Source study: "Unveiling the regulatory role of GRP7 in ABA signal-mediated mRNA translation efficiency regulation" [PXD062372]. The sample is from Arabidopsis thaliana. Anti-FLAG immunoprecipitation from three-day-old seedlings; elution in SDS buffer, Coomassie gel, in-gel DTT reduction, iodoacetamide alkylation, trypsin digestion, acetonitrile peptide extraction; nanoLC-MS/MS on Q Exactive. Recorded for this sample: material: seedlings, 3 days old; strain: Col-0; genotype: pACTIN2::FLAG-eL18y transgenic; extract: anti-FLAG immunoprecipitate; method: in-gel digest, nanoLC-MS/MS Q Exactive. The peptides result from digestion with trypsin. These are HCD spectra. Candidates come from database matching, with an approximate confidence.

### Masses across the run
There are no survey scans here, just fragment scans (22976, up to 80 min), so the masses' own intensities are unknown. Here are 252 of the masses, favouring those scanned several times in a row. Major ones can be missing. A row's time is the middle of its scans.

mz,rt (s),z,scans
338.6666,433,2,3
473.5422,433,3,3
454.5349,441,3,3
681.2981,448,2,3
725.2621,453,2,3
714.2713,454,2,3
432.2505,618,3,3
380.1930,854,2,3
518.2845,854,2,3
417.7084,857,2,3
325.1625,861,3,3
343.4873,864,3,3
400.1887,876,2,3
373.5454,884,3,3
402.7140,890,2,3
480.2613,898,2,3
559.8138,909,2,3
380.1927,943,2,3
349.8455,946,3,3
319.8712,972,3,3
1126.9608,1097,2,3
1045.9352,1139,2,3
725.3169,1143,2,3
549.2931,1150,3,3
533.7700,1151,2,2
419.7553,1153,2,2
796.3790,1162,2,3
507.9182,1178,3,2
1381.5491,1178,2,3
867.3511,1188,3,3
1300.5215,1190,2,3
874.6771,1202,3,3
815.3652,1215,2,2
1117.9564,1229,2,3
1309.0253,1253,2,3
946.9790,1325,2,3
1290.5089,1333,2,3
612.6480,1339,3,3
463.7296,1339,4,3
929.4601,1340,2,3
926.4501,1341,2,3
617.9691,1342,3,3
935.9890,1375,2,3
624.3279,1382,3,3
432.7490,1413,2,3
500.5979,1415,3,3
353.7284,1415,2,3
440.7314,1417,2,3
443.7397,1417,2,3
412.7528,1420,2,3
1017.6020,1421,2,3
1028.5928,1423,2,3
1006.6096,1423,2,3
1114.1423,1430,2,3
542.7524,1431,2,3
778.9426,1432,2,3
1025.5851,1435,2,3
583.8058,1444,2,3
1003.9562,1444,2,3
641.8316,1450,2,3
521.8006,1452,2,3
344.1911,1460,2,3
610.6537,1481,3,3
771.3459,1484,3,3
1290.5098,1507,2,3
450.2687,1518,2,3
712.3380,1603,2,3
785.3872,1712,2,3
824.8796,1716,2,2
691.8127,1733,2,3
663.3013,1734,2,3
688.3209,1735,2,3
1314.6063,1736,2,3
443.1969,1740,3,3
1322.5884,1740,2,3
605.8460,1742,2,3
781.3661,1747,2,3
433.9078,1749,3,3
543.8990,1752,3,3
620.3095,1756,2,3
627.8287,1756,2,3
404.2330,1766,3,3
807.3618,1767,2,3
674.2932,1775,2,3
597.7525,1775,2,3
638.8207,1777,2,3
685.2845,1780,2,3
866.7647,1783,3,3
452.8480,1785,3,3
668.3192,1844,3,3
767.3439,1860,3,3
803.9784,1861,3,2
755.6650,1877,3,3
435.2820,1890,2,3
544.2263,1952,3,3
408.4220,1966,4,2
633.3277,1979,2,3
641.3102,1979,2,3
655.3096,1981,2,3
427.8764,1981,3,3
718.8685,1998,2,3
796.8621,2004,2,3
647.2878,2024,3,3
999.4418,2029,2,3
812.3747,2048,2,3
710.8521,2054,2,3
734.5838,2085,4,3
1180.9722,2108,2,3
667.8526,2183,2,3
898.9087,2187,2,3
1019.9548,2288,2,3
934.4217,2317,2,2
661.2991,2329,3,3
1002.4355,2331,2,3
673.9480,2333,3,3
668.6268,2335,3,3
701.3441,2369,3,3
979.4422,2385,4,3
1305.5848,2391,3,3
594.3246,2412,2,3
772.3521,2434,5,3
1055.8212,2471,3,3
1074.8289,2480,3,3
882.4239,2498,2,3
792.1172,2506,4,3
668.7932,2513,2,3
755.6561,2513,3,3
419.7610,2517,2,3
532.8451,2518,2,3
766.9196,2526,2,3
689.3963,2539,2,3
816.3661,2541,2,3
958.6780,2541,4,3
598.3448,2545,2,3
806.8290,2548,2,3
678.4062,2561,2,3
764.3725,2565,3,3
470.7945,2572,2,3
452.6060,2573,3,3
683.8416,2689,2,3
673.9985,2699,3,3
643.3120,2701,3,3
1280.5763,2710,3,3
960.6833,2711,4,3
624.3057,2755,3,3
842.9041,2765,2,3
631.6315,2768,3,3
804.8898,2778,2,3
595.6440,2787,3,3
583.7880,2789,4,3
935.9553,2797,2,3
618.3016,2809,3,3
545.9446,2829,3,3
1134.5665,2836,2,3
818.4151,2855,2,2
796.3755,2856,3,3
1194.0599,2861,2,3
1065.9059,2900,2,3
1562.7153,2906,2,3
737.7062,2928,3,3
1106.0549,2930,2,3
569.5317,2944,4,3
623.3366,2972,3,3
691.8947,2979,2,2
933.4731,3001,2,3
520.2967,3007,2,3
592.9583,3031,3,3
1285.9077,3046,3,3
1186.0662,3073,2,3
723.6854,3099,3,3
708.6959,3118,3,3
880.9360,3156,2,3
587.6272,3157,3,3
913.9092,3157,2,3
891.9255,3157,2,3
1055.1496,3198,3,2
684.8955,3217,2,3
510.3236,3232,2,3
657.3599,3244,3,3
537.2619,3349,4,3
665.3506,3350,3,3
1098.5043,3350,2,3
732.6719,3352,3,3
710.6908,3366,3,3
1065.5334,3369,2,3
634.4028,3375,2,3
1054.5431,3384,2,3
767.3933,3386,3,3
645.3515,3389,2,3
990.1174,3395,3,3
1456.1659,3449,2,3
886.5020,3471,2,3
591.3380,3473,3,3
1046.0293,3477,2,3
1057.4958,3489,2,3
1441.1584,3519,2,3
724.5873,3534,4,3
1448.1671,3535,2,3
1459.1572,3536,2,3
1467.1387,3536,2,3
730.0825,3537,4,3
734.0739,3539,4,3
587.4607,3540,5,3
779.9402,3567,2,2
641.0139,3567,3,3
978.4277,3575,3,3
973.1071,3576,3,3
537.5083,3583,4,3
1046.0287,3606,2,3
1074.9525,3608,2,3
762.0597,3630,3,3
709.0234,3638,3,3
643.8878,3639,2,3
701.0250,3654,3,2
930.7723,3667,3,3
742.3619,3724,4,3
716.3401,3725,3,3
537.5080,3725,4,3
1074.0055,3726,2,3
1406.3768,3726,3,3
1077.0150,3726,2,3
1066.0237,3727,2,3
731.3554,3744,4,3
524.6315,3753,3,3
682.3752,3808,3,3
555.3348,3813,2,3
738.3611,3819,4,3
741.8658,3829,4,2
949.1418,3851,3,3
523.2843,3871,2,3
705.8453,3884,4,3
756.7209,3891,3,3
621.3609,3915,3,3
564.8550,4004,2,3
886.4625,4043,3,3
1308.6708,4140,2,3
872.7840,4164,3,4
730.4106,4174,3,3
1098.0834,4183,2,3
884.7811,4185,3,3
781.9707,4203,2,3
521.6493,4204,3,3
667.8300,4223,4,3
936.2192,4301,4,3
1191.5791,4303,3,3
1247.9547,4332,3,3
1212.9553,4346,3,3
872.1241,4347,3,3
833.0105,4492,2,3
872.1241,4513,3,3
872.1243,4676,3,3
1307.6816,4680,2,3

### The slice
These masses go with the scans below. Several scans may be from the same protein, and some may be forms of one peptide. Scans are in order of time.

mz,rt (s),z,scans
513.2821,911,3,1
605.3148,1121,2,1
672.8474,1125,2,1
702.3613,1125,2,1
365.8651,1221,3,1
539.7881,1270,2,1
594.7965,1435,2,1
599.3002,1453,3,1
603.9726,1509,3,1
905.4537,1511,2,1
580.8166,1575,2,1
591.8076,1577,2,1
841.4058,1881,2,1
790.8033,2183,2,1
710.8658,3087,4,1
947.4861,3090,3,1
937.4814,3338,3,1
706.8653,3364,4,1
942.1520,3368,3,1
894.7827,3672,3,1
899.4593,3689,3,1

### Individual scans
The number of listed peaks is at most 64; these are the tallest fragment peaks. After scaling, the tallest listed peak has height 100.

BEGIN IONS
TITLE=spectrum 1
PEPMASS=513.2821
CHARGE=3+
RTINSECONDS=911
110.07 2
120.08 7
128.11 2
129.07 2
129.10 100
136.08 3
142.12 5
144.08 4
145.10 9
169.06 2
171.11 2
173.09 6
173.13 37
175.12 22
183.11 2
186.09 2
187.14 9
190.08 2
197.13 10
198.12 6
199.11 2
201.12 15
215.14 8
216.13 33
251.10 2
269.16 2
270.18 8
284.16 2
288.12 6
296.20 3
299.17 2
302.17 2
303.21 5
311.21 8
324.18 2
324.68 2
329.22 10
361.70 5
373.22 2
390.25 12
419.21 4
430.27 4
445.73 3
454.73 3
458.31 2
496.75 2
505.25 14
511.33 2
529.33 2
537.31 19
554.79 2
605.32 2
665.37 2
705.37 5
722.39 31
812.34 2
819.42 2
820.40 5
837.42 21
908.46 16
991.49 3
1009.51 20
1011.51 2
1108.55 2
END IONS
Matches:
1) SKITVTADGQFSKR (near certain, 99%)
From: Large ribosomal subunit protein eL22z (RPL22B, Q9M9W1) (or a close relative)
Peak labels:
- 175.12: y(1)
- 303.21: y(2)
- 390.25: y(3)
- 537.31: y(4)
- 269.16: y(4)^2+
- 665.37: y(5)
- 722.39: y(6)
- 361.70: y(6)^2+
- 837.42: y(7)
- 419.21: y(7)^2+
- 908.46: y(8)
- 454.73: y(8)^2+
- 1009.51: y(9)
- 505.25: y(9)^2+
- 554.79: y(10)^2+
- 605.32: y(11)^2+
- 216.13: b(2)
- 329.22: b(3)
- 430.27: b(4)
- 529.33: b(5)
- 373.22: y(3)-NH3
- 324.18: y(5)-H2O^2+
- 324.68: y(5)-NH3^2+
- 705.37: y(6)-NH3
- 819.42: y(7)-H2O
- 820.40: y(7)-NH3
- 445.73: y(8)-H2O^2+
- 991.49: y(9)-H2O
- 496.75: y(9)-NH3^2+
- 198.12: b(2)-H2O
- 199.11: b(2)-NH3
- 311.21: b(3)-H2O
- 511.33: b(5)-H2O
- 145.10: int(TA-CO)
- 173.09: int(TA)
- 173.13: int(TV-CO)
- 183.11: int(TV-H2O)
- 186.09: int(GQ)
- 187.14: int(IT-CO)
- 197.13: int(IT-H2O)
- 201.12: int(TV)
- 215.14: int(IT)
- 284.16: int(TVT-H2O)
- 288.12: int(TAD)
- 302.17: int(TVT)
- 120.08: immonium F

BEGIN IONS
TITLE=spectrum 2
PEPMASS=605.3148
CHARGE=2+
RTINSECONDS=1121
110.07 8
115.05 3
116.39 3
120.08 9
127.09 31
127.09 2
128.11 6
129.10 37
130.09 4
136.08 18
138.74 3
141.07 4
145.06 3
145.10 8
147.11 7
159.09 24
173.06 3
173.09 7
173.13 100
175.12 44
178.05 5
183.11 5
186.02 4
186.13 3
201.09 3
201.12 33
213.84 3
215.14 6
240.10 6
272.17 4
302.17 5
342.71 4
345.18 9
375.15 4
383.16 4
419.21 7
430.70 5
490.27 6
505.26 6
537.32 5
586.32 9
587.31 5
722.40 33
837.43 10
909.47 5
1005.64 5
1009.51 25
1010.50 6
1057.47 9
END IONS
Against scan 1, this peptide measures about 328.21 Da lighter. The peaks in common include scan 1's y(1), y(4), y(6), y(7), y(7)^2+, y(9) and y(9)^2+. Shifted by that mass: that scan's b(5) to 201.12 (b(2) here).
Matches:
1) TVTADGQFSKR (near certain, 99%)
From: Large ribosomal subunit protein eL22z (RPL22B, Q9M9W1) (or a close relative)
Peak labels:
- 175.12: y(1)
- 537.32: y(4)
- 722.40: y(6)
- 837.43: y(7)
- 419.21: y(7)^2+
- 1009.51: y(9)
- 505.26: y(9)^2+
- 201.12: b(2)
- 302.17: b(3)
- 183.11: b(2)-H2O
- 173.13: a(2)
- 145.06: int(DG-CO)
- 145.10: int(TA-CO)
- 173.06: int(DG)
- 173.09: int(TA)
- 120.08: immonium F

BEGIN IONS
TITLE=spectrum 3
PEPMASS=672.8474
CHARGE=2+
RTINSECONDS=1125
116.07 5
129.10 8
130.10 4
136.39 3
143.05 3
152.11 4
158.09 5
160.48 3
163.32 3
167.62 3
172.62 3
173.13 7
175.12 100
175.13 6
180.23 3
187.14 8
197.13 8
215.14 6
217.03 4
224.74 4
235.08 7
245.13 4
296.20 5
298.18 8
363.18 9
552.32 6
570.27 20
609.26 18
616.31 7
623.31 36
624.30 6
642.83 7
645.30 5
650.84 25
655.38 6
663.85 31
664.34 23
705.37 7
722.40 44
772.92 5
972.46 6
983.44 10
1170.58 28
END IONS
Matches: no confident match

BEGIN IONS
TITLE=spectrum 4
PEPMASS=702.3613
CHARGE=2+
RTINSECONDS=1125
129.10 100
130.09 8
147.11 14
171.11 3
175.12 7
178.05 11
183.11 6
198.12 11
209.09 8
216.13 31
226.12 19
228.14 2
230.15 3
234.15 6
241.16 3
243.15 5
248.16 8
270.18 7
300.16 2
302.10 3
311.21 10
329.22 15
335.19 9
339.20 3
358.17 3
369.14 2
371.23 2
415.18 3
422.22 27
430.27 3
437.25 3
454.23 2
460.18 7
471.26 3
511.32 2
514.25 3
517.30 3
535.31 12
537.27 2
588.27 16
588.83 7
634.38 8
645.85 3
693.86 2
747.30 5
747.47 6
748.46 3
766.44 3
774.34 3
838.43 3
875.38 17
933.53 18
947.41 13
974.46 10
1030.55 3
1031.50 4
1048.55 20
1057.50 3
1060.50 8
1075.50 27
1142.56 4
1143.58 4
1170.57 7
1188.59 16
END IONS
Against scan 1, the neutral mass is about 134.12 Da lighter. The peaks in common include that scan's b(2), b(3) and b(4). Moved by the same mass: scan 1's y(8) to 774.34 (y(7) here), y(9) to 875.38 (y(8) here).
Matches:
1) SKITVTADGQFSK, carrying a sodium ion in place of a proton (+21.982 Da) at an undetermined site (very likely, 90%)
From: Large ribosomal subunit protein eL22z (RPL22B, Q9M9W1) (or a close relative)
Peak labels:
- 147.11: y(1)
- 234.15: y(2)
- 774.34: y(7)
- 875.38: y(8)
- 974.46: y(9)
- 1075.50: y(10)
- 1188.59: y(11)
- 216.13: b(2)
- 329.22: b(3)
- 430.27: b(4)
- 838.43: b(8)
- 1170.57: b(11)
- 129.10: y(1)-H2O
- 130.09: y(1)-NH3
- 1057.50: y(10)-H2O
- 198.12: b(2)-H2O
- 311.21: b(3)-H2O
- 511.32: b(5)-H2O

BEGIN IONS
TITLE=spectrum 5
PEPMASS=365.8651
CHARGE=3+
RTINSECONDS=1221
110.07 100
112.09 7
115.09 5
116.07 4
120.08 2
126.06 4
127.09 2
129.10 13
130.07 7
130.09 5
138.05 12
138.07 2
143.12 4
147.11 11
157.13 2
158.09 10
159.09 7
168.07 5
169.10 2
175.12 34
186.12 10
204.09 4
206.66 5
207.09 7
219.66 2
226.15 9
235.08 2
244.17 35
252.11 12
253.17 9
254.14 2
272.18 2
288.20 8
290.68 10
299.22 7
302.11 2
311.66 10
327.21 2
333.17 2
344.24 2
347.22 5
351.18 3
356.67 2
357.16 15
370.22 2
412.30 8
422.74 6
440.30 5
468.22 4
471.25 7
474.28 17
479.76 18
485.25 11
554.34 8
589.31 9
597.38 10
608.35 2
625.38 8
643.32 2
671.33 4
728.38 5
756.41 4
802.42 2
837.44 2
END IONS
Matches:
1) HNVRDWLR (near certain, 99%)
From: Large ribosomal subunit protein eL22z (RPL22B, Q9M9W1) (or a close relative)
Peak labels:
- 175.12: y(1)
- 288.20: y(2)
- 474.28: y(3)
- 589.31: y(4)
- 422.74: y(6)^2+
- 479.76: y(7)^2+
- 252.11: b(2)
- 351.18: b(3)
- 254.14: b(4)^2+
- 311.66: b(5)^2+
- 158.09: y(1)-NH3
- 728.38: y(5)-NH3
- 471.25: y(7)-NH3^2+
- 235.08: b(2)-NH3
- 333.17: b(3)-H2O
- 302.11: int(DW)
- 370.22: int(NVR)
- 485.25: int(NVRD)
- 110.07: immonium H
- 112.09: immonium R-NH3
- 159.09: immonium W
Probably co-isolated: IRGINAIDPK/3 at m/z 366.22, with y(1) 147.11, y(2) 244.17, b(3) 327.21, b(4) 440.30, b(5) 554.34, b(6) 625.38

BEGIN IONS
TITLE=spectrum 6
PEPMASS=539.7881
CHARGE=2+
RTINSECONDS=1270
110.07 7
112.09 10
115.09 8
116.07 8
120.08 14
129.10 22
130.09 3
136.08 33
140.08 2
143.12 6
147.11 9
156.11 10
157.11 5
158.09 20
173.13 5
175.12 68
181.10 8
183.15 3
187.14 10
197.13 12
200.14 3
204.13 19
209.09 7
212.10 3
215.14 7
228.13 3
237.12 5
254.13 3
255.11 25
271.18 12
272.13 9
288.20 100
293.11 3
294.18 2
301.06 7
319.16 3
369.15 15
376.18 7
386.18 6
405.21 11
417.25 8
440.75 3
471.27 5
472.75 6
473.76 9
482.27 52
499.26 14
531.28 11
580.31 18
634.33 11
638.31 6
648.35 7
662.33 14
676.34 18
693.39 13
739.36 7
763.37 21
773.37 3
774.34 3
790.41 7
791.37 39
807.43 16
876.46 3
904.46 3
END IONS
Matches:
1) DRNLYELR (very likely, 90%)
From: Large ribosomal subunit protein eL22z (RPL22B, Q9M9W1) (or a close relative)
Peak labels:
- 175.12: y(1)
- 288.20: y(2)
- 417.25: y(3)
- 580.31: y(4)
- 693.39: y(5)
- 807.43: y(6)
- 482.27: y(7)^2+
- 272.13: b(2)
- 386.18: b(3)
- 499.26: b(4)
- 662.33: b(5)
- 791.37: b(6)
- 157.11: y(1)-H2O
- 158.09: y(1)-NH3
- 271.18: y(2)-NH3
- 790.41: y(6)-NH3
- 473.76: y(7)-NH3^2+
- 254.13: b(2)-H2O
- 255.11: b(2)-NH3
- 369.15: b(3)-NH3
- 774.34: b(6)-NH3
- 471.27: a(4)
- 634.33: a(5)
- 763.37: a(6)
- 531.28: prec-NH3^2+
- 200.14: int(NL-CO)
- 228.13: int(NL)
- 293.11: int(YE)
- 112.09: immonium R-NH3
- 136.08: immonium Y

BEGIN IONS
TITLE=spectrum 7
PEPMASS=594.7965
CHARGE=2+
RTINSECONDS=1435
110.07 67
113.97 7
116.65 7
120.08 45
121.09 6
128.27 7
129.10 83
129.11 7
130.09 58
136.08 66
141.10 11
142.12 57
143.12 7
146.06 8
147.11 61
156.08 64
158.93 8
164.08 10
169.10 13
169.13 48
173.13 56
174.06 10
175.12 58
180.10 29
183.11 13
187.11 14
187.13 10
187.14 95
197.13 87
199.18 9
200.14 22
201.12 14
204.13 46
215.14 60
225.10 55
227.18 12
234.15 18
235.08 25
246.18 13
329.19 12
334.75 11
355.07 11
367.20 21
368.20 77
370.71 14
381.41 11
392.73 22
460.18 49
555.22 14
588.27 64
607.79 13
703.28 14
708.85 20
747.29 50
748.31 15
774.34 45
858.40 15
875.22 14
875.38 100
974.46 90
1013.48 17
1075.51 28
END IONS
Compared with scan 4, this peptide measures about 215.13 Da lighter. The peaks in common include scan 4's y(1), y(2), y(7), y(8), y(9) and y(10). Moved by the same mass: that scan's b(4) to 215.14 (b(2) here).
Matches:
1) ITVTADGQFSK and a sodium ion in place of a proton (+21.982 Da), position not fixed by the fragments (very likely, 90%)
From: Large ribosomal subunit protein eL22z (RPL22B, Q9M9W1) (or a close relative)
Peak labels:
- 147.11: y(1)
- 234.15: y(2)
- 774.34: y(7)
- 875.38: y(8)
- 974.46: y(9)
- 1075.51: y(10)
- 215.14: b(2)
- 129.10: y(1)-H2O
- 130.09: y(1)-NH3
- 197.13: b(2)-H2O
- 187.14: a(2)
- 120.08: immonium F

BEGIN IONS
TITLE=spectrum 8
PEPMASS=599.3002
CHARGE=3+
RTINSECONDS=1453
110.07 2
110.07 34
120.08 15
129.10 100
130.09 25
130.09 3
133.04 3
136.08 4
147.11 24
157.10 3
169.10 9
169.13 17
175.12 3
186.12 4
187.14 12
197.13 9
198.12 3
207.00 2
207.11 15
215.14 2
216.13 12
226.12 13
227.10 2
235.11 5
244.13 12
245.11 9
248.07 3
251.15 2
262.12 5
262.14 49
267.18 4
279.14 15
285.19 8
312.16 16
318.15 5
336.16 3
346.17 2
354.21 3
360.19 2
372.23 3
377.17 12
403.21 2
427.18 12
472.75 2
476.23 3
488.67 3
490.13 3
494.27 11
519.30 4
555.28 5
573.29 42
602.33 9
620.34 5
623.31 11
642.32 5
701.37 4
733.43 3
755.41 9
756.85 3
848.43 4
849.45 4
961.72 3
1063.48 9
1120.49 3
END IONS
Matches:
1) KGVSFTIDC(cam)SKPVDDK (near certain, 99%)
From: Large ribosomal subunit protein eL22z (RPL22B, Q9M9W1) (or a close relative)
Peak labels:
- 147.11: y(1)
- 262.14: y(2)
- 377.17: y(3)
- 476.23: y(4)
- 573.29: y(5)
- 701.37: y(6)
- 1063.48: y(9)
- 186.12: b(2)
- 285.19: b(3)
- 372.23: b(4)
- 519.30: b(5)
- 620.34: b(6)
- 733.43: b(7)
- 129.10: y(1)-H2O
- 130.09: y(1)-NH3
- 244.13: y(2)-H2O
- 245.11: y(2)-NH3
- 555.28: y(5)-H2O
- 169.10: b(2)-NH3
- 267.18: b(3)-H2O
- 354.21: b(4)-H2O
- 602.33: b(6)-H2O
- 157.10: int(GV)
- 169.13: int(PV-CO)
- 187.14: int(TI-CO)
- 197.13: int(PV)
- 198.12: int(SK-H2O)
- 207.11: int(SF-CO)
- 215.14: int(TI)
- 216.13: int(SK)
- 235.11: int(SF)
- 248.07: int(C(cam)S)
- 312.16: int(PVD)
- 318.15: int(SFT-H2O)
- 336.16: int(SFT)
- 427.18: int(PVDD)
- 120.08: immonium F
- 133.04: immonium C(cam)

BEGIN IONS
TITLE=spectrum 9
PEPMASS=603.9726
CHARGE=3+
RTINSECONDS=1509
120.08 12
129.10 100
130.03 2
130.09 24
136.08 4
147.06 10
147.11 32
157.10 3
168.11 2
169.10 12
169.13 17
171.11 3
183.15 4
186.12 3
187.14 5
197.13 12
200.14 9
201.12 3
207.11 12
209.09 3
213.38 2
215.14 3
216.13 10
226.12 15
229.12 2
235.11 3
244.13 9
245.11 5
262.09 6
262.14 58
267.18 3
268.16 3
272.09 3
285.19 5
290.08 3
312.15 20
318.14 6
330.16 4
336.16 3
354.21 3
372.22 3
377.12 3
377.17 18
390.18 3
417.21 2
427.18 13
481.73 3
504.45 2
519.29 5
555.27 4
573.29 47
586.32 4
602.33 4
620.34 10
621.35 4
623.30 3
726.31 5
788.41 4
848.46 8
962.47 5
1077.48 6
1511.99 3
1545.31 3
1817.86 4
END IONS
Against scan 8, this peptide measures about 14.02 Da heavier. Recurring here: that scan's b(3), b(4), b(5), b(6), y(1), y(2), y(3) and y(5). Moved by the same mass: that scan's y(9) to 1077.48.
Matches:
1) KGVSFTIDC(pam)SKPVDDK (very likely, 90%)
From: Large ribosomal subunit protein eL22z (RPL22B, Q9M9W1) (or a close relative)
Peak labels:
- 147.11: y(1)
- 262.14: y(2)
- 377.17: y(3)
- 573.29: y(5)
- 788.41: y(7)
- 962.47: y(8)
- 481.73: y(8)^2+
- 1077.48: y(9)
- 186.12: b(2)
- 285.19: b(3)
- 372.22: b(4)
- 519.29: b(5)
- 620.34: b(6)
- 848.46: b(8)
- 555.27: b(10)^2+
- 129.10: y(1)-H2O
- 130.09: y(1)-NH3
- 244.13: y(2)-H2O
- 245.11: y(2)-NH3
- 168.11: b(2)-H2O
- 169.10: b(2)-NH3
- 267.18: b(3)-H2O
- 268.16: b(3)-NH3
- 354.21: b(4)-H2O
- 602.33: b(6)-H2O
- 157.10: int(GV)
- 169.13: int(PV-CO)
- 187.14: int(TI-CO)
- 197.13: int(PV)
- 201.12: int(ID-CO)
- 207.11: int(SF-CO)
- 215.14: int(TI)
- 216.13: int(SK)
- 229.12: int(ID)
- 235.11: int(SF)
- 262.09: int(C(pam)S)
- 290.08: int(DC(pam))
- 312.15: int(PVD)
- 318.14: int(SFT-H2O)
- 330.16: int(TID)
- 336.16: int(SFT)
- 390.18: int(C(pam)SK)
- 427.18: int(PVDD)
- 120.08: immonium F

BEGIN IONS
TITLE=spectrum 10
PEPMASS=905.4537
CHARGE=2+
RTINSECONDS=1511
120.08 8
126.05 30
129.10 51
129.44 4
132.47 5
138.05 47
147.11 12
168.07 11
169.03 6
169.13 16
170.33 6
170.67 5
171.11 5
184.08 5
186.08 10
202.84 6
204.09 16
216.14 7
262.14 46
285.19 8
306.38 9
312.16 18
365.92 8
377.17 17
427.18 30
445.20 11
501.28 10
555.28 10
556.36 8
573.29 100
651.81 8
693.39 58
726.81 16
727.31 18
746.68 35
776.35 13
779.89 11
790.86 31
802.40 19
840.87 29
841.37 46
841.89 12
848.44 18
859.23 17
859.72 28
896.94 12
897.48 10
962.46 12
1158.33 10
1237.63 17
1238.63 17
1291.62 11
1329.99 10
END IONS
Matches:
1) KGVSFTIDC(cam)SK(me)PVDDK (toss-up, 40%)
From: Large ribosomal subunit protein eL22z (RPL22B, Q9M9W1) (or a close relative), if the peptide is right
Peak labels:
- 147.11: y(1)
- 262.14: y(2)
- 377.17: y(3)
- 573.29: y(5)
- 962.46: y(8)
- 1291.62: y(11)
- 285.19: b(3)
- 848.44: b(8)
- 1237.63: b(11)
- 129.10: y(1)-H2O
- 555.28: y(5)-H2O
- 501.28: b(5)-H2O
- 896.94: prec-NH3^2+
- 312.16: int(PVD)
- 427.18: int(PVDD)
- 120.08: immonium F
- 1238.63: b(11) iso1

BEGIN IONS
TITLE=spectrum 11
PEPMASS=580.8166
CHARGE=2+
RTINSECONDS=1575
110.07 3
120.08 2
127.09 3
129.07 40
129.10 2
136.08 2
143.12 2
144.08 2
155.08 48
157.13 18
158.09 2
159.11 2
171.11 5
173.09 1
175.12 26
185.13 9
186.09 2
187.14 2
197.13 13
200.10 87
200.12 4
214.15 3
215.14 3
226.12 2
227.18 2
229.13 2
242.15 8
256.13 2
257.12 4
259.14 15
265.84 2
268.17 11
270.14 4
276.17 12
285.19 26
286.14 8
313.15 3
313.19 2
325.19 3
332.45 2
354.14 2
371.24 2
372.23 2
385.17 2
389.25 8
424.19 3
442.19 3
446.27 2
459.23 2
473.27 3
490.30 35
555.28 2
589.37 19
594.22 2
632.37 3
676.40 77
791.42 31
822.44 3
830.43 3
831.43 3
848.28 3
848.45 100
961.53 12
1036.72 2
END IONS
Matches:
1) AGALGDSVTITR (near certain, 99%)
From: Large ribosomal subunit protein eL22z (RPL22B, Q9M9W1)
Peak labels:
- 175.12: y(1)
- 276.17: y(2)
- 389.25: y(3)
- 490.30: y(4)
- 589.37: y(5)
- 676.40: y(6)
- 791.42: y(7)
- 848.45: y(8)
- 961.53: y(9)
- 129.07: b(2)
- 200.10: b(3)
- 313.19: b(4)
- 158.09: y(1)-NH3
- 259.14: y(2)-NH3
- 371.24: y(3)-H2O
- 372.23: y(3)-NH3
- 473.27: y(4)-NH3
- 830.43: y(8)-H2O
- 285.19: a(4)
- 143.12: int(LG-CO)
- 157.13: int(AL-CO)
- 171.11: int(LG)
- 185.13: int(AL)
- 187.14: int(TI-CO)
- 197.13: int(TI-H2O)
- 215.14: int(TI)
- 242.15: int(GAL)
- 286.14: int(LGD)
- 831.43: y(8)-H2O iso1

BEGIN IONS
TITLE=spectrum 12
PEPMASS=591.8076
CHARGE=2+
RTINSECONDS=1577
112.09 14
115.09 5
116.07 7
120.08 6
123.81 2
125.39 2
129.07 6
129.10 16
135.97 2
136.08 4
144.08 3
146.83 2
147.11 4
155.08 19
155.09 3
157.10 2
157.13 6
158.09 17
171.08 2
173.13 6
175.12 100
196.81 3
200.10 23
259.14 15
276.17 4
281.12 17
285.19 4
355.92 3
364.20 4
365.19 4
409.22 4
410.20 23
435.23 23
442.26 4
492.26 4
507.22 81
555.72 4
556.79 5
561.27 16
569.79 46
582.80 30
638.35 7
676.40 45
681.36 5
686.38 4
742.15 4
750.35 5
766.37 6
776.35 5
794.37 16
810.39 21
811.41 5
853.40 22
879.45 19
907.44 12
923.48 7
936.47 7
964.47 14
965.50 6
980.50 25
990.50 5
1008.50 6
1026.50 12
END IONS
Against scan 11, this peptide measures about 21.98 Da heavier. Recurring here: that scan's b(2), b(3), y(1), y(2) and y(6).
Matches:
1) AGALGDSVTITR and a sodium ion in place of a proton (+21.982 Da), position not fixed by the fragments (very likely, 90%)
From: Large ribosomal subunit protein eL22z (RPL22B, Q9M9W1)
Peak labels:
- 175.12: y(1)
- 276.17: y(2)
- 676.40: y(6)
- 492.26: y(9)^2+
- 129.07: b(2)
- 200.10: b(3)
- 507.22: b(6)
- 794.37: b(9)
- 907.44: b(10)
- 1008.50: b(11)
- 158.09: y(1)-NH3
- 259.14: y(2)-NH3
- 853.40: y(8)-NH3
- 965.50: y(9)-H2O
- 776.35: b(9)-H2O
- 990.50: b(11)-H2O
- 766.37: a(9)
- 879.45: a(10)
- 980.50: a(11)
- 582.80: prec-H2O^2+
- 112.09: immonium R-NH3

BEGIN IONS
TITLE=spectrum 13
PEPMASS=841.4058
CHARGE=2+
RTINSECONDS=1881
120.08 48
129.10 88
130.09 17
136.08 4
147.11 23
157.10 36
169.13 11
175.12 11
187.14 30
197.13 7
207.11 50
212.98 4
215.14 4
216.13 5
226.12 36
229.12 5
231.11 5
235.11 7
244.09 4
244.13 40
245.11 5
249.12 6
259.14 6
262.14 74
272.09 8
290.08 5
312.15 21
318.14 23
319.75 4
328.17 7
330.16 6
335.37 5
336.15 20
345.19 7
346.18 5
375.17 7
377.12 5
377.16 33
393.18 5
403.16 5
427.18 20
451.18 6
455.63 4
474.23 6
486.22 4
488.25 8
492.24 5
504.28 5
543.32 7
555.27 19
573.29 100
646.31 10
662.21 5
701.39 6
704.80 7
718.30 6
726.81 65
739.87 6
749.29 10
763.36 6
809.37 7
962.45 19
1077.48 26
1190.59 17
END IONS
Relative to scan 9, the neutral mass is about 128.10 Da lighter. The peaks in common include scan 9's y(1), y(2), y(3), y(5), y(8) and y(9). Shifted by that mass: that scan's b(3) to 157.10 (b(2) here), b(4) to 244.13 (b(3) here), b(6) to 492.24 (b(5) here).
Matches:
1) GVSFTIDC(pam)SKPVDDK (likely, 75%)
From: Large ribosomal subunit protein eL22z (RPL22B, Q9M9W1) (or a close relative), if the peptide is right
Peak labels:
- 147.11: y(1)
- 262.14: y(2)
- 377.16: y(3)
- 573.29: y(5)
- 701.39: y(6)
- 962.45: y(8)
- 1077.48: y(9)
- 1190.59: y(10)
- 646.31: y(11)^2+
- 763.36: y(13)^2+
- 157.10: b(2)
- 244.13: b(3)
- 492.24: b(5)
- 555.27: b(10)^2+
- 130.09: y(1)-NH3
- 245.11: y(2)-NH3
- 226.12: b(3)-H2O
- 474.23: b(5)-H2O
- 129.10: a(2)
- 216.13: a(3)
- 169.13: int(PV-CO)
- 187.14: int(TI-CO)
- 197.13: int(PV)
- 207.11: int(SF-CO)
- 215.14: int(TI)
- 229.12: int(ID)
- 231.11: int(FT-H2O)
- 235.11: int(SF)
- 249.12: int(FT)
- 290.08: int(DC(pam))
- 312.15: int(PVD)
- 318.14: int(SFT-H2O)
- 330.16: int(TID)
- 336.15: int(SFT)
- 427.18: int(PVDD)
- 120.08: immonium F

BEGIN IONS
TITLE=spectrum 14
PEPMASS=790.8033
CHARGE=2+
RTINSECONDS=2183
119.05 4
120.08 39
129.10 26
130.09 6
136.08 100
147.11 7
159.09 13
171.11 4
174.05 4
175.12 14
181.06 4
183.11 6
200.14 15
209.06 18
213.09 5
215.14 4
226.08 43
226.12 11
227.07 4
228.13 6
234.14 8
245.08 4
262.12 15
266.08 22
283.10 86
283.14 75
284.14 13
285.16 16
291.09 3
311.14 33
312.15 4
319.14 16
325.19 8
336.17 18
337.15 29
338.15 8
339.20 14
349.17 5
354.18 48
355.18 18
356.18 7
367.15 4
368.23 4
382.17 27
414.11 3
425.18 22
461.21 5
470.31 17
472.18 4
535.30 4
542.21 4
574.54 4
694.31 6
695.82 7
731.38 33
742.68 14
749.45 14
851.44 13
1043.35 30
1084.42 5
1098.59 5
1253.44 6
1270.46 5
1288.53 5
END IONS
Matches: unassigned

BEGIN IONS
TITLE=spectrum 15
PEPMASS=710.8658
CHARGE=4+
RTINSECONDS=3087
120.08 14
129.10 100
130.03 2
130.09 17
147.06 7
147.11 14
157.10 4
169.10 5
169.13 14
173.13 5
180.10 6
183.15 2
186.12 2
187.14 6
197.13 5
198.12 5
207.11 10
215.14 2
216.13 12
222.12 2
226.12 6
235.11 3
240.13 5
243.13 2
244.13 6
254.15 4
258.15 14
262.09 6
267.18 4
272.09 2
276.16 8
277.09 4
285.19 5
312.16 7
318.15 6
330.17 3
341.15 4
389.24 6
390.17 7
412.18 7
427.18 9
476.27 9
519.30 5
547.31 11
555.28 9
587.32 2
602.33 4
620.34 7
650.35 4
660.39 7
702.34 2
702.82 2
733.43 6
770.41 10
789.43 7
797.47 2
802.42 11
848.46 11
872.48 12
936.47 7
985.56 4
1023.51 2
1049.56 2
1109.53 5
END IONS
Relative to scan 9, the neutral mass is about 1030.54 Da heavier. Shared peaks include that scan's b(2), b(3), b(5), b(6), b(8) and y(1).
Matches:
1) KGVSFTIDC(pam)SKPVDDKIM(ox)EIASLEK (likely, 75%)
From: Large ribosomal subunit protein eL22z (RPL22B, Q9M9W1) (or a close relative), if the peptide is right
Peak labels:
- 147.11: y(1)
- 276.16: y(2)
- 389.24: y(3)
- 476.27: y(4)
- 547.31: y(5)
- 660.39: y(6)
- 789.43: y(7)
- 936.47: y(8)
- 1049.56: y(9)
- 802.42: y(14)^2+
- 186.12: b(2)
- 285.19: b(3)
- 519.30: b(5)
- 620.34: b(6)
- 733.43: b(7)
- 848.46: b(8)
- 1109.53: b(10)
- 555.28: b(15)^3+
- 129.10: y(1)-H2O
- 130.09: y(1)-NH3
- 258.15: y(2)-H2O
- 872.48: y(8)-CH4SO
- 985.56: y(9)-CH4SO
- 770.41: y(14)-CH4SO^2+
- 169.10: b(2)-NH3
- 267.18: b(3)-H2O
- 602.33: b(6)-H2O
- 226.12: int(GVS-H2O)
- 244.13: int(GVS)
- 312.16: int(PVD)
- 330.17: int(TID)
- 427.18: int(PVDD)
- 120.08: immonium F

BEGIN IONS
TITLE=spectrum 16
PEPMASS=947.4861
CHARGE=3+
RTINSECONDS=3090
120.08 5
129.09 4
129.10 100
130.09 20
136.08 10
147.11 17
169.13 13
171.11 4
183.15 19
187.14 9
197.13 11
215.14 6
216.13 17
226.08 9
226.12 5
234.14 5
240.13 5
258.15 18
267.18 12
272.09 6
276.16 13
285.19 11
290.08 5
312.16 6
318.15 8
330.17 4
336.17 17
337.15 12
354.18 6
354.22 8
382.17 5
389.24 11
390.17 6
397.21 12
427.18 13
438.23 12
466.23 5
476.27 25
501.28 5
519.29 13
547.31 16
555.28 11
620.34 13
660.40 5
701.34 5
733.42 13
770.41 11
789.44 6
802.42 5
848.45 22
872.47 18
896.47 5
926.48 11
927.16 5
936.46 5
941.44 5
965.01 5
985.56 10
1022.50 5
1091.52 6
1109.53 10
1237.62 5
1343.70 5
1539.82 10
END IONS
Against scan 9, the neutral mass is about 1030.54 Da heavier. Shared peaks include that scan's b(3), b(5), b(6), b(8), b(10)^2+ and y(1).
Matches:
1) KGVSFTIDC(pam)SKPVDDKIM(ox)EIASLEK (very likely, 90%)
From: Large ribosomal subunit protein eL22z (RPL22B, Q9M9W1) (or a close relative)
Peak labels:
- 147.11: y(1)
- 276.16: y(2)
- 389.24: y(3)
- 476.27: y(4)
- 547.31: y(5)
- 660.40: y(6)
- 789.44: y(7)
- 936.46: y(8)
- 802.42: y(14)^2+
- 285.19: b(3)
- 519.29: b(5)
- 620.34: b(6)
- 733.42: b(7)
- 848.45: b(8)
- 1022.50: b(9)
- 1109.53: b(10)
- 555.28: b(10)^2+
- 1237.62: b(11)
- 896.47: b(16)^2+
- 129.10: y(1)-H2O
- 130.09: y(1)-NH3
- 258.15: y(2)-H2O
- 872.47: y(8)-CH4SO
- 1343.70: y(12)-CH4SO
- 267.18: b(3)-H2O
- 354.22: b(4)-H2O
- 501.28: b(5)-H2O
- 1091.52: b(10)-H2O
- 169.13: int(PV-CO)
- 187.14: int(TI-CO)
- 197.13: int(PV)
- 215.14: int(TI)
- 216.13: int(SK)
- 290.08: int(DC(pam))
- 312.16: int(PVD)
- 330.17: int(TID)
- 390.17: int(IM(ox)E)
- 427.18: int(PVDD)
- 120.08: immonium F

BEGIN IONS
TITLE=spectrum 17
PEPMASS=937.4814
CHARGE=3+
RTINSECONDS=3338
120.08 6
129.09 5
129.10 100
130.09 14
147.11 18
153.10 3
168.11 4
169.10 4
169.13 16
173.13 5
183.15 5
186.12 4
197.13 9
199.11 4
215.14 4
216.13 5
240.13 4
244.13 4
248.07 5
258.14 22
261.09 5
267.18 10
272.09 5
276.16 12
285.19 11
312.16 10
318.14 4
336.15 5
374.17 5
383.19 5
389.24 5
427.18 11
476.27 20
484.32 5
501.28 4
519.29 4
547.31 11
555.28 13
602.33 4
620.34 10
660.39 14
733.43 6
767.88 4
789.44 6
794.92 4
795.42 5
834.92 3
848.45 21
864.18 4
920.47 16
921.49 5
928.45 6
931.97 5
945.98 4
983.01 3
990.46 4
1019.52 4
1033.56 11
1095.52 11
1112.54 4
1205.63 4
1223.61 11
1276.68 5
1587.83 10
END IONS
Compared with scan 8, this peptide measures about 1014.54 Da heavier. Shared peaks include that scan's b(2), b(3), b(5), b(6), b(7) and y(1). Moved by the same mass: that scan's y(2) to 1276.68 (y(11) here), y(5) to 1587.83 (y(14) here).
Matches:
1) KGVSFTIDC(cam)SKPVDDKIMEIASLEK (near certain, 99%)
From: Large ribosomal subunit protein eL22z (RPL22B, Q9M9W1) (or a close relative)
Peak labels:
- 147.11: y(1)
- 276.16: y(2)
- 389.24: y(3)
- 476.27: y(4)
- 547.31: y(5)
- 660.39: y(6)
- 789.44: y(7)
- 920.47: y(8)
- 1033.56: y(9)
- 1276.68: y(11)
- 1587.83: y(14)
- 186.12: b(2)
- 285.19: b(3)
- 519.29: b(5)
- 620.34: b(6)
- 733.43: b(7)
- 848.45: b(8)
- 1095.52: b(10)
- 1223.61: b(11)
- 767.88: b(14)^2+
- 945.98: b(17)^2+
- 129.10: y(1)-H2O
- 130.09: y(1)-NH3
- 258.14: y(2)-H2O
- 168.11: b(2)-H2O
- 169.10: b(2)-NH3
- 267.18: b(3)-H2O
- 501.28: b(5)-H2O
- 602.33: b(6)-H2O
- 990.46: b(9)-H2O
- 169.13: int(PV-CO)
- 197.13: int(PV)
- 215.14: int(TI)
- 216.13: int(SK)
- 244.13: int(DK)
- 248.07: int(C(cam)S)
- 261.09: int(ME)
- 312.16: int(PVD)
- 318.14: int(SFT-H2O)
- 336.15: int(SFT)
- 374.17: int(IME)
- 427.18: int(PVDD)
- 555.28: int(PVDDK)
- 120.08: immonium F

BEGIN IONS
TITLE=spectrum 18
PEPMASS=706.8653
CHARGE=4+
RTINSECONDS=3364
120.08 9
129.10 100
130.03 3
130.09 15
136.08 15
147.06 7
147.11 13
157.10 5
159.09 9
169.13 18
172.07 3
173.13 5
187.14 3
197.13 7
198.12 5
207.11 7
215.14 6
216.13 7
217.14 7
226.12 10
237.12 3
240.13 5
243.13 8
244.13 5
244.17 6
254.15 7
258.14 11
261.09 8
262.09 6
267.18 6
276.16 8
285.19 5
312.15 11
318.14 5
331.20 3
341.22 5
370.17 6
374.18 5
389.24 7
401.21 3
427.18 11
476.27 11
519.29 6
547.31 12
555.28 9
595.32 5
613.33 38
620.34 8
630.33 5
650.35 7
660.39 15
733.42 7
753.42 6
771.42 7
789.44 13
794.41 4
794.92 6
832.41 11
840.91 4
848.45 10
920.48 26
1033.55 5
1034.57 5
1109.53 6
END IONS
Relative to scan 17, this peptide measures about 14.01 Da heavier. The peaks in common include that scan's y(2), y(3), y(4), y(5), y(6), y(7), y(8) and y(9). Moved by the same mass: scan 17's b(10) to 1109.53.
Matches:
1) KGVSFTIDC(pam)SKPVDDKIMEIASLEK (likely, 75%)
From: Large ribosomal subunit protein eL22z (RPL22B, Q9M9W1) (or a close relative), if the peptide is right
Peak labels:
- 147.11: y(1)
- 276.16: y(2)
- 389.24: y(3)
- 476.27: y(4)
- 547.31: y(5)
- 660.39: y(6)
- 789.44: y(7)
- 920.48: y(8)
- 1033.55: y(9)
- 794.41: y(14)^2+
- 285.19: b(3)
- 519.29: b(5)
- 620.34: b(6)
- 733.42: b(7)
- 848.45: b(8)
- 1109.53: b(10)
- 555.28: b(10)^2+
- 832.41: b(15)^2+
- 129.10: y(1)-H2O
- 130.09: y(1)-NH3
- 258.14: y(2)-H2O
- 771.42: y(7)-H2O
- 630.33: y(11)-NH3^2+
- 267.18: b(3)-H2O
- 226.12: int(GVS-H2O)
- 244.13: int(GVS)
- 312.15: int(PVD)
- 374.18: int(IME)
- 401.21: int(EIAS)
- 427.18: int(PVDD)
- 120.08: immonium F
- 794.92: y(14)^2+ iso1

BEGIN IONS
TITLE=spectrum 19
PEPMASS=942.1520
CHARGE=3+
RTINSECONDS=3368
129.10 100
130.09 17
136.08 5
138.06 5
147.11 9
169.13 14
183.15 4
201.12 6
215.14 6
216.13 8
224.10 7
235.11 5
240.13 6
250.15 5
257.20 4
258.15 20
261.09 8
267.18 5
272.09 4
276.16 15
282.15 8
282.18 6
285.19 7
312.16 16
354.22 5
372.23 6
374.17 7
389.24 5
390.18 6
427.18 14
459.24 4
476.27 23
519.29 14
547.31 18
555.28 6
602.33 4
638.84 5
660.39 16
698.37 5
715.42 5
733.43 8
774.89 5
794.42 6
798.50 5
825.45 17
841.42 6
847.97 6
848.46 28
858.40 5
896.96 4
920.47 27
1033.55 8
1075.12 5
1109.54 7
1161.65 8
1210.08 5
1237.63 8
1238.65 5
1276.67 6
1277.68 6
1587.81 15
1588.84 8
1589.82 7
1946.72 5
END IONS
Relative to scan 17, the neutral mass is about 14.01 Da heavier. The peaks in common include that scan's y(3), y(4), y(5), y(6), y(8), y(9), y(11) and y(14). Shifted by that mass, divided by the ion's charge: that scan's b(10) to 1109.54, b(11) to 1237.63, b(14)^2+ to 774.89.
Matches:
1) KGVSFTIDC(pam)SKPVDDKIMEIASLEK (likely, 75%)
From: Large ribosomal subunit protein eL22z (RPL22B, Q9M9W1) (or a close relative), if the peptide is right
Peak labels:
- 147.11: y(1)
- 276.16: y(2)
- 389.24: y(3)
- 476.27: y(4)
- 547.31: y(5)
- 660.39: y(6)
- 920.47: y(8)
- 1033.55: y(9)
- 1161.65: y(10)
- 1276.67: y(11)
- 638.84: y(11)^2+
- 1587.81: y(14)
- 794.42: y(14)^2+
- 285.19: b(3)
- 372.23: b(4)
- 519.29: b(5)
- 733.43: b(7)
- 848.46: b(8)
- 1109.54: b(10)
- 555.28: b(10)^2+
- 1237.63: b(11)
- 774.89: b(14)^2+
- 129.10: y(1)-H2O
- 130.09: y(1)-NH3
- 258.15: y(2)-H2O
- 459.24: y(4)-NH3
- 267.18: b(3)-H2O
- 354.22: b(4)-H2O
- 602.33: b(6)-H2O
- 715.42: b(7)-H2O
- 1210.08: b(22)-NH3^2+
- 257.20: a(3)
- 201.12: int(SL)
- 215.14: int(TI)
- 216.13: int(SK)
- 235.11: int(SF)
- 261.09: int(ME)
- 312.16: int(PVD)
- 374.17: int(IME)
- 390.18: int(C(pam)SK)
- 427.18: int(PVDD)
- 1277.68: y(11) iso1

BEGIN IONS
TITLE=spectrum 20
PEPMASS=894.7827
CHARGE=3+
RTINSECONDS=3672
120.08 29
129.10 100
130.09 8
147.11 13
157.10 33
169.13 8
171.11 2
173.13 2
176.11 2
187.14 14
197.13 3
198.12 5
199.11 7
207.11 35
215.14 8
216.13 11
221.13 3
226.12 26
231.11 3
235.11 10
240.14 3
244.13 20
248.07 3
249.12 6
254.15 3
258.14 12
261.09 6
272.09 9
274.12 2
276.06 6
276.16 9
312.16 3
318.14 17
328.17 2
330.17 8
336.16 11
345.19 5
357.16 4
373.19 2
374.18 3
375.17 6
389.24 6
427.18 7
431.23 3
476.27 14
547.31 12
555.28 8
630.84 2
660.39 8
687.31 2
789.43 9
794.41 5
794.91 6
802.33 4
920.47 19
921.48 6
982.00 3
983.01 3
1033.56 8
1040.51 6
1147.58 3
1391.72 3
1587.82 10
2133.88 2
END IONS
Compared with scan 17, this peptide measures about 128.10 Da lighter. The peaks in common include scan 17's y(3), y(4), y(5), y(6), y(7), y(8), y(9) and y(14). Moved by the same mass: scan 17's b(3) to 157.10 (b(2) here).
Matches:
1) GVSFTIDC(cam)SKPVDDKIMEIASLEK (near certain, 99%)
From: Large ribosomal subunit protein eL22z (RPL22B, Q9M9W1) (or a close relative)
Peak labels:
- 147.11: y(1)
- 276.16: y(2)
- 389.24: y(3)
- 476.27: y(4)
- 547.31: y(5)
- 660.39: y(6)
- 789.43: y(7)
- 920.47: y(8)
- 1033.56: y(9)
- 1391.72: y(12)
- 1587.82: y(14)
- 794.41: y(14)^2+
- 982.00: y(17)^2+
- 157.10: b(2)
- 244.13: b(3)
- 130.09: y(1)-NH3
- 258.14: y(2)-H2O
- 226.12: b(3)-H2O
- 373.19: b(4)-H2O
- 129.10: a(2)
- 216.13: a(3)
- 169.13: int(PV-CO)
- 187.14: int(TI-CO)
- 197.13: int(PV)
- 207.11: int(SF-CO)
- 215.14: int(TI)
- 221.13: int(FT-CO)
- 231.11: int(FT-H2O)
- 235.11: int(SF)
- 248.07: int(C(cam)S)
- 249.12: int(FT)
- 261.09: int(ME)
- 276.06: int(DC(cam))
- 312.16: int(PVD)
- 318.14: int(SFT-H2O)
- 330.17: int(TID)
- 336.16: int(SFT)
- 374.18: int(IME)
- 427.18: int(PVDD)
- 555.28: int(PVDDK)
- 120.08: immonium F
- 794.91: y(14)^2+ iso1

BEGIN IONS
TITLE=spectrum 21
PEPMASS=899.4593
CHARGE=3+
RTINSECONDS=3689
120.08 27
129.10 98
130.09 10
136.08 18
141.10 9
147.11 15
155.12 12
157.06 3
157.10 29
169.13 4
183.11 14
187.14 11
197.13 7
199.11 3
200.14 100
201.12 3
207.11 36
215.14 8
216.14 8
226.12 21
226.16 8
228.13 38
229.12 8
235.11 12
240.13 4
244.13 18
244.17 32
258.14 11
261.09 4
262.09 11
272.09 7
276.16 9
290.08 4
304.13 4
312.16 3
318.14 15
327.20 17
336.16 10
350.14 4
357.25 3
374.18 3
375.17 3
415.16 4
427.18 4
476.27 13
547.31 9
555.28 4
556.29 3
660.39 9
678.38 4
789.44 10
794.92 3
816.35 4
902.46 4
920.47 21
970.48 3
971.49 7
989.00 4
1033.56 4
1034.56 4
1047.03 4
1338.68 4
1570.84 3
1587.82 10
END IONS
Relative to scan 20, the neutral mass is about 14.03 Da heavier. The peaks in common include scan 20's y(2), y(4), y(5), y(6), y(7), y(8), y(9) and y(14). Moved by the same mass, divided by the ion's charge: scan 20's y(17)^2+ to 989.00.
Matches:
1) GVSFTIDC(pam)SKPVDDKIMEIASLEK (likely, 70%)
From: Large ribosomal subunit protein eL22z (RPL22B, Q9M9W1) (or a close relative), if the peptide is right
Peak labels:
- 147.11: y(1)
- 276.16: y(2)
- 476.27: y(4)
- 547.31: y(5)
- 660.39: y(6)
- 789.44: y(7)
- 920.47: y(8)
- 1033.56: y(9)
- 1587.82: y(14)
- 989.00: y(17)^2+
- 157.10: b(2)
- 244.13: b(3)
- 555.28: b(10)^2+
- 130.09: y(1)-NH3
- 258.14: y(2)-H2O
- 902.46: y(8)-H2O
- 226.12: b(3)-H2O
- 129.10: a(2)
- 216.14: a(3)
- 169.13: int(PV-CO)
- 183.11: int(SL-H2O)
- 187.14: int(TI-CO)
- 197.13: int(PV)
- 201.12: int(SL)
- 207.11: int(SF-CO)
- 215.14: int(TI)
- 226.16: int(KP)
- 229.12: int(ID)
- 235.11: int(SF)
- 261.09: int(ME)
- 262.09: int(C(pam)S)
- 290.08: int(DC(pam))
- 312.16: int(PVD)
- 318.14: int(SFT-H2O)
- 336.16: int(SFT)
- 374.18: int(IME)
- 427.18: int(PVDD)
- 120.08: immonium F
- 1034.56: y(9) iso1

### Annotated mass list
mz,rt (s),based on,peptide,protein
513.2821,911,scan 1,SKITVTADGQFSKR,RPL22B (or a close relative)
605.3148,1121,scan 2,TVTADGQFSKR,RPL22B (or a close relative)
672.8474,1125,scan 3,not assigned,-
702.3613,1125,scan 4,SKITVTADGQFSK + a sodium ion in place of a proton (+21.982 Da) (site open),RPL22B (or a close relative)
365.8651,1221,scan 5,HNVRDWLR,RPL22B (or a close relative)
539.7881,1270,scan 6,DRNLYELR,RPL22B (or a close relative)
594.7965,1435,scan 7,"ITVTADGQFSK plus a sodium ion in place of a proton (+21.982 Da), site not determined",RPL22B (or a close relative)
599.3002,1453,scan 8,KGVSFTIDC(cam)SKPVDDK,RPL22B (or a close relative)
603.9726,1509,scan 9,KGVSFTIDC(pam)SKPVDDK,RPL22B (or a close relative)
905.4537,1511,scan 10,KGVSFTIDC(cam)SK(me)PVDDK (only a guess),"RPL22B (or a close relative), if the peptide is right"
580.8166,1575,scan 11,AGALGDSVTITR,RPL22B
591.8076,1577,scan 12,"AGALGDSVTITR plus a sodium ion in place of a proton (+21.982 Da), site not determined",RPL22B
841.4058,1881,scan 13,GVSFTIDC(pam)SKPVDDK (uncertain),"RPL22B (or a close relative), if the peptide is right"
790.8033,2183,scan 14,not assigned,-
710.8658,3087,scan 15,KGVSFTIDC(pam)SKPVDDKIM(ox)EIASLEK (uncertain),"RPL22B (or a close relative), if the peptide is right"
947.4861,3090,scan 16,KGVSFTIDC(pam)SKPVDDKIM(ox)EIASLEK,RPL22B (or a close relative)
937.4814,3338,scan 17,KGVSFTIDC(cam)SKPVDDKIMEIASLEK,RPL22B (or a close relative)
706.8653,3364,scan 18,KGVSFTIDC(pam)SKPVDDKIMEIASLEK (uncertain),"RPL22B (or a close relative), if the peptide is right"
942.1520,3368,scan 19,KGVSFTIDC(pam)SKPVDDKIMEIASLEK (uncertain),"RPL22B (or a close relative), if the peptide is right"
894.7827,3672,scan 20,GVSFTIDC(cam)SKPVDDKIMEIASLEK,RPL22B (or a close relative)
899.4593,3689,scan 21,GVSFTIDC(pam)SKPVDDKIMEIASLEK (uncertain),"RPL22B (or a close relative), if the peptide is right"

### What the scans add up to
- Scans 1, 2, 4, 5, 6, 7, 8, 9, 11, 12, 16, 17 and 20: 10 peptides of Large ribosomal subunit protein eL22z (RPL22B, Q9M9W1). These scans cover residues 14-38, 50-61, 64-77, 90-97 and 104-111 of its 124 residues. 9 of the peptides could also come from a close relative. Scans 10, 13, 15, 18, 19 and 21 may belong here too.